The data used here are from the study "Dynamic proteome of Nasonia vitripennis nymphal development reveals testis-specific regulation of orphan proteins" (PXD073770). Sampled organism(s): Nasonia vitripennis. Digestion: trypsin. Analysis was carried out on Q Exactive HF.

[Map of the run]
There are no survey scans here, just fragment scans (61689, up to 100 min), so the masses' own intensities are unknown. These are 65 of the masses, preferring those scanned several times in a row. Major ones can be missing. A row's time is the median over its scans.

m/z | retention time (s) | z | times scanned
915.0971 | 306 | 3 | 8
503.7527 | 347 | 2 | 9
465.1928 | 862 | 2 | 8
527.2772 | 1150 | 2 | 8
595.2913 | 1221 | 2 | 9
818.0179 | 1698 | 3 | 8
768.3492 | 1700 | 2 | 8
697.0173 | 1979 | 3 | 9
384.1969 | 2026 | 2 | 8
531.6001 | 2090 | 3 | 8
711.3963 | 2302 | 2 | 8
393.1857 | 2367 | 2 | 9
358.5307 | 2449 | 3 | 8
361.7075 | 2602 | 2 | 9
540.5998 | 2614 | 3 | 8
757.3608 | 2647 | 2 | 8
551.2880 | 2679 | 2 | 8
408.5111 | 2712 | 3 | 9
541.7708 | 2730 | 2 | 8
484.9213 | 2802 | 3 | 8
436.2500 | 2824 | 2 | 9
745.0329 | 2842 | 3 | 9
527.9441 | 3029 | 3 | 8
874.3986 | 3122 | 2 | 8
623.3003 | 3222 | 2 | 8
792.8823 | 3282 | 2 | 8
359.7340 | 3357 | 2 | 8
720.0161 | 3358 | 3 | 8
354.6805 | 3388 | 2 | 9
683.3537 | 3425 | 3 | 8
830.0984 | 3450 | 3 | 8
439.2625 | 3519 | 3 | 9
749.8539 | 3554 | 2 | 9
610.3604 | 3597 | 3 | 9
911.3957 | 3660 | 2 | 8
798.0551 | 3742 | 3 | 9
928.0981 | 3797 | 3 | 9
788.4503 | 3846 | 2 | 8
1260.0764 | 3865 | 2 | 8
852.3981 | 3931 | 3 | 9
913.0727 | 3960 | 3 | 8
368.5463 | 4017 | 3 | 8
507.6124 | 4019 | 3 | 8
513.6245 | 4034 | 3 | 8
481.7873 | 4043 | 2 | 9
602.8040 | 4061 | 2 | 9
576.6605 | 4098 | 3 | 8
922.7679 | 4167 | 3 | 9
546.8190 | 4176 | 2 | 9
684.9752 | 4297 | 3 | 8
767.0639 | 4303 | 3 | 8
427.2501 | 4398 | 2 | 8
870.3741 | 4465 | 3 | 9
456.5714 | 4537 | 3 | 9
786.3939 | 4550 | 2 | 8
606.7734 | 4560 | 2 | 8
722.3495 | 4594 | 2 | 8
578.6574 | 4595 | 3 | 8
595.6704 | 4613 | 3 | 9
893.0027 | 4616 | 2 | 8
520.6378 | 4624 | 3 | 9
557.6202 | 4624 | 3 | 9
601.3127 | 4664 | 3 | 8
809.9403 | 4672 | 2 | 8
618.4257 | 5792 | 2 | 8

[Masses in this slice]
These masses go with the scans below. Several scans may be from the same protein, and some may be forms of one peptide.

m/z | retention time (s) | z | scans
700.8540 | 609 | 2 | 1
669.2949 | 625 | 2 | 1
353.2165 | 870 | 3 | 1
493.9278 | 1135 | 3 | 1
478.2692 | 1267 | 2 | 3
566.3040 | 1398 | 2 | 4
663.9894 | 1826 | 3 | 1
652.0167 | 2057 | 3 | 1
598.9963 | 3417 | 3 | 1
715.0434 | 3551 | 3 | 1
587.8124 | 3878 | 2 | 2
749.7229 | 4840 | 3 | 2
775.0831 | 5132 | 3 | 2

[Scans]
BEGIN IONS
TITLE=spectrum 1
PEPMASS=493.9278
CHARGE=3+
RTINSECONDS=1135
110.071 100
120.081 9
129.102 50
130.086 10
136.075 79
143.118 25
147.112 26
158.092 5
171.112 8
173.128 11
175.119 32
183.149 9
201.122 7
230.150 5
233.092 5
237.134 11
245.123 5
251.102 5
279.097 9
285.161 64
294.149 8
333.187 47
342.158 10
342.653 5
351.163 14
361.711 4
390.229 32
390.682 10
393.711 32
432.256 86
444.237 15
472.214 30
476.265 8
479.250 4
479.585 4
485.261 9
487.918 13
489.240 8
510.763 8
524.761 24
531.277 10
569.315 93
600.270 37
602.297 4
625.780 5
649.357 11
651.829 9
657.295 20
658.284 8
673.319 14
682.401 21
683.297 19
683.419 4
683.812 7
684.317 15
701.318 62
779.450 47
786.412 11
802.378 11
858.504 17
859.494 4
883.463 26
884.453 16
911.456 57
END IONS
Potential peptides:
1. AREDQTPLHVASR - firm, 99%
Source protein: Ankyrin-2-like (A0A7M7Q6T8)
Ions assigned:
immonium H	110.071
internal VA-CO	143.118
y1-NH3	158.092
internal VA	171.112
y1	175.119
internal HV	237.134
y2-NH3	245.123
y5++	285.161
y3	333.187
b6-H2O++	342.158
b6-NH3++	342.653
b6++	351.163
y7++	390.229
b7-H2O++	390.682
y4	432.256
b4	472.214
p-H2O+++	487.918
b9++	524.761
y5	569.315
b5	600.270
y6	682.401
b6	701.318
y7	779.450
a8	883.463
b8	911.456

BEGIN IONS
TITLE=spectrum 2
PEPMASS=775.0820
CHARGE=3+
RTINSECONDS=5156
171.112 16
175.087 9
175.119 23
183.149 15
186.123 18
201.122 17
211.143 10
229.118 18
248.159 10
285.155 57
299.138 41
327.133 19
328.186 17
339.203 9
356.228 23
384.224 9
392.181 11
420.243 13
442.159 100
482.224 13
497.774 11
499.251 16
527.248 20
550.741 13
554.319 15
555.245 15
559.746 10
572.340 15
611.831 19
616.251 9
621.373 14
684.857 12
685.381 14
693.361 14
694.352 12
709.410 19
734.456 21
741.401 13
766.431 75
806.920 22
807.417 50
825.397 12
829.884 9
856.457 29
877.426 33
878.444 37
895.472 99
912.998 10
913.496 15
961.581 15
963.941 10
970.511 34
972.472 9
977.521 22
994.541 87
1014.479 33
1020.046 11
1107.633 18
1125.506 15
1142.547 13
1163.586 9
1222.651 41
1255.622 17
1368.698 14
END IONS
Potential peptides:
1. LGNVDIVMLLLQHGADVDATTK - firm, 99%
Source protein: Ankyrin-2-like (A0A7M7Q6T8)
Ions assigned:
b2	171.112
y2	248.159
b3	285.155
internal VDI	328.186
a4	356.228
b4	384.224
y4	420.243
b5-NH3	482.224
b5	499.251
y13++	684.857
y14++	741.401
y15++	806.920
y16++	856.457
y9	877.426
y17++	912.998
y17++ isotope	913.496
y18++	970.511
y10	1014.479
y19++	1020.046
y11-NH3	1125.506
y11	1142.547
y12	1255.622
y13	1368.698

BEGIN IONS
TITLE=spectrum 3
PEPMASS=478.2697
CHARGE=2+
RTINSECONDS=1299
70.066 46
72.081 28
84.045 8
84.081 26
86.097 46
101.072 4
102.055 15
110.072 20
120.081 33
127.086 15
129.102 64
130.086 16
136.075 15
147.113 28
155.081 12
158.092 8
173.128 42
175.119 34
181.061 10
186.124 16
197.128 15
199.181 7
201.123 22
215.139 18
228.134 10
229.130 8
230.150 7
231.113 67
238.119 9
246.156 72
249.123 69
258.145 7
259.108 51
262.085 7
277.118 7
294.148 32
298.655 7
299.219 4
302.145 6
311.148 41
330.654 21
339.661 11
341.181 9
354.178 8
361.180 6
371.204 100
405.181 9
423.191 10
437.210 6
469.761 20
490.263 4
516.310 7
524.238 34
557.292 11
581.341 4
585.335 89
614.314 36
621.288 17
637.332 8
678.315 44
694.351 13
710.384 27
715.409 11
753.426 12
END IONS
Potential peptides:
1. RVDPLEAR - good, 95%
Source protein: Ankyrin-2-like (A0A7M7Q6T8)
Ions assigned:
immonium P	70.066
immonium V	72.081
immonium E-H2O	84.045
immonium L/I	86.097
immonium E	102.055
y1-NH3	158.092
y1	175.119
y2-NH3	229.130
y2	246.156
b3-NH3	354.178
b3	371.204
p-NH3++	469.761
b5	581.341
y5	585.335
b6	710.384
Likely also present: EFGPTEM[Oxidation]K, 2+, precursor 477.72. Ions: y1 147.113, b2 277.118, y2 294.148, y3 423.191, y4 524.238, y5 621.288, y6 678.315

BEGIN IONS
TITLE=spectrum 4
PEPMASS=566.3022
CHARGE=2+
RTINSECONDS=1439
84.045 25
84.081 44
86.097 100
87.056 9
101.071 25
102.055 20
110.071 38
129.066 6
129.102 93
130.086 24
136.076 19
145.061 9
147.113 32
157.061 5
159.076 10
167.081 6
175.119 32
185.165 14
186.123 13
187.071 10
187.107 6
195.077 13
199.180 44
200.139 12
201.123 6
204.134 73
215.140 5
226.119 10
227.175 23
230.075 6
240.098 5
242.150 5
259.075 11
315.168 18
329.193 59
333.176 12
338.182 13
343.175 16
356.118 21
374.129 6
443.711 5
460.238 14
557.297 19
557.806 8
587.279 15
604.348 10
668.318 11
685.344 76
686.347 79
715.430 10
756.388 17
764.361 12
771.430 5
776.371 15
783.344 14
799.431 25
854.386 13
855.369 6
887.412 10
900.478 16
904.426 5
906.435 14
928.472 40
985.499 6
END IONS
Potential peptides:
1. SRDVEVLEGK - firm, 99%
Source protein: Ankyrin-2-like (A0A7M7Q6T8)
Ions assigned:
immonium E-H2O	84.045
immonium K-NH3	84.081
immonium L/I	86.097
immonium E	102.055
y1-H2O	129.102
y1-NH3	130.086
y1	147.113
y2-H2O	186.123
y2-NH3	187.107
y2	204.134
y3-H2O	315.168
y3	333.176
p-H2O++	557.297
b5	587.279
b6	686.347
b7	799.431
a8	900.478
b8	928.472
b9	985.499

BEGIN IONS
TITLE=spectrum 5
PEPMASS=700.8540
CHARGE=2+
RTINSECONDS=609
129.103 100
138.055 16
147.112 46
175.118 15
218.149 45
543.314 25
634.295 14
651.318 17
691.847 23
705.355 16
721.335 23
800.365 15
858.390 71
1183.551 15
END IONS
Potential peptides:
1. VSDKIHSTADEAK - firm, 99%
Source protein: Ankyrin-2-like (A0A7M7Q6T8)
Ions assigned:
y1-H2O	129.103
y1	147.112
y2	218.149
b5	543.314
y6	634.295
y12++	651.318
p-H2O++	691.847
y7	721.335
y8	858.390
b11	1183.551

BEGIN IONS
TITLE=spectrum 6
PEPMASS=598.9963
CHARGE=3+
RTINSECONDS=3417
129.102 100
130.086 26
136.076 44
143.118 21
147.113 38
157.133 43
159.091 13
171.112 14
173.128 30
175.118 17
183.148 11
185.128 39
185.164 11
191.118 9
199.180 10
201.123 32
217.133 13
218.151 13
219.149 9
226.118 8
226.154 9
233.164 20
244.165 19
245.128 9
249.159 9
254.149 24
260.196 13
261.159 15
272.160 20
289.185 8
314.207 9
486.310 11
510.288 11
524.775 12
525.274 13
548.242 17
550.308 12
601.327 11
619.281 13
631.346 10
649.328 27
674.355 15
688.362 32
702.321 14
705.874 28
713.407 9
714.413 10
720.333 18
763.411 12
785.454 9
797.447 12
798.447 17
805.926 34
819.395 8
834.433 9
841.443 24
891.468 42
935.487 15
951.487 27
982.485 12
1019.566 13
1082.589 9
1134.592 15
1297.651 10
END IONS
Potential peptides:
1. IASLLYDKGANVNFAAK - firm, 99%
Source protein: Ankyrin-2-like (A0A7M7Q6T8)
Ions assigned:
y1-H2O	129.102
y1-NH3	130.086
immonium Y	136.076
y1	147.113
a2	157.133
b2	185.128
y2-NH3	201.123
y2	218.151
a3	244.165
b3-H2O	254.149
b3	272.160
y3	289.185
internal SLL	314.207
y10++	510.288
y5	550.308
y12++	649.328
y13++	705.874
y7	763.411
y15++	805.926
y8	834.433
y16++	841.443
y9	891.468
y10	1019.566
y11	1134.592
y12	1297.651

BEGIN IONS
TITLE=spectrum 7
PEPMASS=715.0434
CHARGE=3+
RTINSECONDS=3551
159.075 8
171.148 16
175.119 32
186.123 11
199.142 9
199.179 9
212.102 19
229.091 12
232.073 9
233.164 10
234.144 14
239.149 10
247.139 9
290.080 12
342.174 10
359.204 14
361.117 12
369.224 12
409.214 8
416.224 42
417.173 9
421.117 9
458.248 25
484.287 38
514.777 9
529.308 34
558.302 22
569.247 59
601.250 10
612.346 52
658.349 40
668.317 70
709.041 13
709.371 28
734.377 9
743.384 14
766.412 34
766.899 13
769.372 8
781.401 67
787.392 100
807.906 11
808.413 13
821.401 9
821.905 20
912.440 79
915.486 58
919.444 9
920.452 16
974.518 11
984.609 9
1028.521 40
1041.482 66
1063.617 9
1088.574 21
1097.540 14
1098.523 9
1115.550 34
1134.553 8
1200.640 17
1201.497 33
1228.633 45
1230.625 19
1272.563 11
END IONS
Potential peptides:
1. VRLDQPGFDSLKEELGPSR - firm, 99%
Source protein: Ankyrin-2-like (A0A7M7Q6T8)
Ions assigned:
y1	175.119
b2-NH3	239.149
y3-NH3	342.174
y3	359.204
y4	416.224
internal PGFD	417.173
y8++	458.248
b4	484.287
y5	529.308
y10++	558.302
b5	612.346
y6	658.349
p-H2O+++	709.041
p-NH3+++	709.371
b13-H2O++	734.377
b13++	743.384
b7	766.412
y7	787.392
b14++	807.906
b14++ isotope	808.413
y15-NH3++	821.905
y8	915.486
b9	1028.521
b10-H2O	1097.540
b10-NH3	1098.523
b10	1115.550
a11	1200.640
b11	1228.633
y11	1230.625
Likely also present: ASAC[Carbamidomethyl]EMLVC[Carbamidomethyl]YAR, 2+, precursor 715.82. Ions: b2 159.075, y4 569.247, y5 668.317, y6 781.401, y7 912.440, y8 1041.482

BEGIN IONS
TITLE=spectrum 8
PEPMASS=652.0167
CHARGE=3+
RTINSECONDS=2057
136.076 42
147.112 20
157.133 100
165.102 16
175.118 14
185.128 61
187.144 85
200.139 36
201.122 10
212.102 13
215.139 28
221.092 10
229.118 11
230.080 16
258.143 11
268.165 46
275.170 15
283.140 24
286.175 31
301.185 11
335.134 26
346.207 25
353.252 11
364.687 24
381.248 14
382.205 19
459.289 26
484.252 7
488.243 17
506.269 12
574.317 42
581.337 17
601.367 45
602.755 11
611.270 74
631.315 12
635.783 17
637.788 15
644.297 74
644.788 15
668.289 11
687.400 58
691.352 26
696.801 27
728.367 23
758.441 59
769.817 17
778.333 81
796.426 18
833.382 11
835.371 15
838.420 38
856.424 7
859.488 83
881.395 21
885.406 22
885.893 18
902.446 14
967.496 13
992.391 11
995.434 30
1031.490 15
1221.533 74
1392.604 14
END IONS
Potential peptides:
1. AKPNAVTNNGQTALDIAQK - firm, 99%
Source protein: Ankyrin-2-like (A0A7M7Q6T8)
Ions assigned:
y1	147.112
b2	200.139
y2-NH3	258.143
y2	275.170
internal PNA	283.140
y3	346.207
internal PNAV	382.205
y4	459.289
b10++	484.252
y5	574.317
b6	581.337
y6	687.400
y14-NH3++	728.367
y7	758.441
b8	796.426
y8	859.488
b10	967.496
Likely also present: AITIYGNPENC[Carbamidomethyl]TNAC[Carbamidomethyl]KK, 3+, precursor 651.98. Ions: b2 185.128, b3 286.175, y7 881.395, y8 995.434, y10 1221.533

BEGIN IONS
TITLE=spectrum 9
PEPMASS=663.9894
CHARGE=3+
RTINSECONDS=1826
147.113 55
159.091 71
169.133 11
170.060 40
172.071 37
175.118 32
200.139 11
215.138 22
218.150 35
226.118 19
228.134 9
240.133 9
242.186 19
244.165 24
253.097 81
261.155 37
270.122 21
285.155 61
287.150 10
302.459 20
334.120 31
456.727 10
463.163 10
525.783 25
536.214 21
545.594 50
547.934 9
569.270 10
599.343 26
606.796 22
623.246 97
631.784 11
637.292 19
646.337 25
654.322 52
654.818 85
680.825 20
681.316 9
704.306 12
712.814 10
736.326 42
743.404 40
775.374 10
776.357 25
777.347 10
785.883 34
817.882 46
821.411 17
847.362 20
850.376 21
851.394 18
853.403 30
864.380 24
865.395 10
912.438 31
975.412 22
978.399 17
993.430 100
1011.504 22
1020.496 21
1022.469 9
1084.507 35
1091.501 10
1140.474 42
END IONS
Potential peptides:
1. NGLAPLHM[Oxidation]ASQGDHIDAAR - good, 90%
Source protein: Ankyrin-2-like (A0A7M7Q6T8)
Ions assigned:
b2	172.071
y1	175.118
b3	285.155
y16+++	569.270
y13-NH3++	704.306
y13++	712.814
y15-CH4SO++	785.883
y15++	817.882
y16++	853.403
b17-NH3++	864.380
Likely also present: WM[Oxidation]EQISC[Carbamidomethyl]DNK, 2+, precursor 663.78. Ions: y1 147.113, y2 261.155, b2 334.120, b3 463.163, y4 536.214, y5 623.246, y6 736.326, y8 993.430

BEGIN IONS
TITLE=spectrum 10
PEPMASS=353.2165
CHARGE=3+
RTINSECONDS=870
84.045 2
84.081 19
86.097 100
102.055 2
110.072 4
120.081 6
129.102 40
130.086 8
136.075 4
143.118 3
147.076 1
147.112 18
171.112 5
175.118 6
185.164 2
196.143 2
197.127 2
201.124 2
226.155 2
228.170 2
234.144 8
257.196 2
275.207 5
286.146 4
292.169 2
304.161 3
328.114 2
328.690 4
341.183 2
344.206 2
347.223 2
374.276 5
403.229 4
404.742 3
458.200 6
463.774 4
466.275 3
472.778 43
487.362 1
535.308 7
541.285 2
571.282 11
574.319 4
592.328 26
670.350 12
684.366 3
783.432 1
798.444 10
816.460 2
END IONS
Potential peptides:
1. IGREDIVKK - firm, 99%
Source protein: Ankyrin-2-like (A0A7M7Q6T8)
Ions assigned:
immonium E-H2O	84.045
immonium K-NH3	84.081
immonium L/I	86.097
immonium E	102.055
y1-H2O	129.102
y1-NH3	130.086
a2	143.118
y1	147.112
b2	171.112
internal VK	228.170
y2-H2O	257.196
y2	275.207
b5++	286.146
y3	374.276
internal GRED	458.200
y8-H2O++	463.774
y8++	472.778
y4	487.362
b5	571.282
b6	684.366
b7	783.432

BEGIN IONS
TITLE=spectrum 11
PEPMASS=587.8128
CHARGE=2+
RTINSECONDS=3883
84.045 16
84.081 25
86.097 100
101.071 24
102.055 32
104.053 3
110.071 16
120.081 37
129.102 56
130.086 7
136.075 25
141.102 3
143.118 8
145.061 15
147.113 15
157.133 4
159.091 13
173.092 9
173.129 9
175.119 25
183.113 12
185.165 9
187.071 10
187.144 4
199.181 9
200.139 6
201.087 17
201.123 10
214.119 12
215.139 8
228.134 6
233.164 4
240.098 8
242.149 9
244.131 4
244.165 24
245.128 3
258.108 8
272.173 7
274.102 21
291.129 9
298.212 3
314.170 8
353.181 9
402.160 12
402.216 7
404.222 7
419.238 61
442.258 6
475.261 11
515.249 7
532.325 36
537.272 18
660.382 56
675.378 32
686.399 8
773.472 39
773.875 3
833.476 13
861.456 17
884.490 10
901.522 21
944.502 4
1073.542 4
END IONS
Potential peptides:
1. SGEQLQLPFR - firm, 99%
Source protein: Ankyrin-2-like (A0A7M7Q6T8)
Ions assigned:
immonium E-H2O	84.045
immonium L/I	86.097
immonium Q	101.071
immonium E	102.055
immonium F	120.081
b2	145.061
y1	175.119
internal GE	187.071
internal EQ-H2O	240.098
internal QL	242.149
internal PF	245.128
internal EQ	258.108
b3	274.102
b4	402.160
y3-NH3	402.216
y3	419.238
b5	515.249
y4	532.325
y5	660.382
y6	773.472
y7-NH3	884.490
y7	901.522

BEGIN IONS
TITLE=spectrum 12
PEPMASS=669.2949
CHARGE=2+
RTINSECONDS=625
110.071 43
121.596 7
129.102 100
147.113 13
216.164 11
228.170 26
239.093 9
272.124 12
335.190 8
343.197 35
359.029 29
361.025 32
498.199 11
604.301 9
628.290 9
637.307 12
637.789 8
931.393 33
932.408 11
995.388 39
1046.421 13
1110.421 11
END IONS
Potential peptides:
1. VKDPDAADM[Oxidation]M[Oxidation]GR - tentative, 60%
2. other - tentative, 40%
Source protein: Ankyrin-2-like (A0A7M7Q6T8), if the peptide is right
Ions assigned:
b2	228.170
b3	343.197
y9++	498.199
y9-CH4SO	931.393
y9	995.388
y10-CH4SO	1046.421
y10	1110.421

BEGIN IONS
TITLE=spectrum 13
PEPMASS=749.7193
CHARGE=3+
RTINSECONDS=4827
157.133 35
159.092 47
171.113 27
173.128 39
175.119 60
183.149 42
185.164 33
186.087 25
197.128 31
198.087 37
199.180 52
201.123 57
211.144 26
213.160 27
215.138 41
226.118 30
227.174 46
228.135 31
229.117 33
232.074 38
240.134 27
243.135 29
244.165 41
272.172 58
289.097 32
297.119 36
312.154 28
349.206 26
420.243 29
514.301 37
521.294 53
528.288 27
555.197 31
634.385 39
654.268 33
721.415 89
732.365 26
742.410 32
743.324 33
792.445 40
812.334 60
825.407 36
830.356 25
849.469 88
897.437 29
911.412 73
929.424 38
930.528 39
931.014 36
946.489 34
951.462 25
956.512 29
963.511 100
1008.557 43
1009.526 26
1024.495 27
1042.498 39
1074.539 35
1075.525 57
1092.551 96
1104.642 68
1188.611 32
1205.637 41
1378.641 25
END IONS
Potential peptides:
1. EGQEEVASVLLENGASLTATTK - firm, 99%
Source protein: Ankyrin-2-like (A0A7M7Q6T8)
Ions assigned:
internal VA	171.113
internal SL-CO	173.128
internal VL-CO	185.164
internal GQ	186.087
internal LT-H2O	197.128
internal LL-CO	199.180
internal SL	201.123
internal VL	213.160
internal LT	215.138
internal LL	227.174
internal EV	229.117
internal LE	243.135
b3-H2O	297.119
y3	349.206
y4	420.243
y5	521.294
b5-H2O	555.197
y6	634.385
b6-H2O	654.268
y7	721.415
b7	743.324
y8	792.445
b8-H2O	812.334
b8	830.356
y9	849.469
b9-H2O	911.412
b9	929.424
y10-NH3	946.489
y10	963.511
b10-H2O	1024.495
b10	1042.498
y11-H2O	1074.539
y11-NH3	1075.525
y11	1092.551
y12-NH3	1188.611
y12	1205.637

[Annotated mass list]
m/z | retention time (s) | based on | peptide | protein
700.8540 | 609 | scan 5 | VSDKIHSTADEAK | Ankyrin-2-like (A0A7M7Q6T8)
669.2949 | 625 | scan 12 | VKDPDAADM[Oxidation]M[Oxidation]GR (uncertain) | Ankyrin-2-like (A0A7M7Q6T8), if the peptide is right
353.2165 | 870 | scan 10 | IGREDIVKK | Ankyrin-2-like (A0A7M7Q6T8)
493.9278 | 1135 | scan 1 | AREDQTPLHVASR | Ankyrin-2-like (A0A7M7Q6T8)
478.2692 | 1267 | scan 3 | RVDPLEAR | Ankyrin-2-like (A0A7M7Q6T8)
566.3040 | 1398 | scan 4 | SRDVEVLEGK | Ankyrin-2-like (A0A7M7Q6T8)
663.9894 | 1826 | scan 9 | NGLAPLHM[Oxidation]ASQGDHIDAAR | Ankyrin-2-like (A0A7M7Q6T8)
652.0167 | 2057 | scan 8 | AKPNAVTNNGQTALDIAQK | Ankyrin-2-like (A0A7M7Q6T8)
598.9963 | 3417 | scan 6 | IASLLYDKGANVNFAAK | Ankyrin-2-like (A0A7M7Q6T8)
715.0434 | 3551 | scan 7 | VRLDQPGFDSLKEELGPSR | Ankyrin-2-like (A0A7M7Q6T8)
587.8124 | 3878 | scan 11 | SGEQLQLPFR | Ankyrin-2-like (A0A7M7Q6T8)
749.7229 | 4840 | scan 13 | EGQEEVASVLLENGASLTATTK | Ankyrin-2-like (A0A7M7Q6T8)
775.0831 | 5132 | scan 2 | LGNVDIVMLLLQHGADVDATTK | Ankyrin-2-like (A0A7M7Q6T8)

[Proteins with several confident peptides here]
- Scans 1, 2, 3, 4, 5, 6, 7, 8, 9, 10, 11 and 13: 12 peptides of Ankyrin-2-like (A0A7M7Q6T8). These scans cover residues 303-319, 386-404, 549-583, 595-616, 840-858, 1386-1393, 1420-1429, 1445-1454, 1613-1621, 1640-1658 and 3901-3913 of its 7636 residues. Scan 12 may belong here too.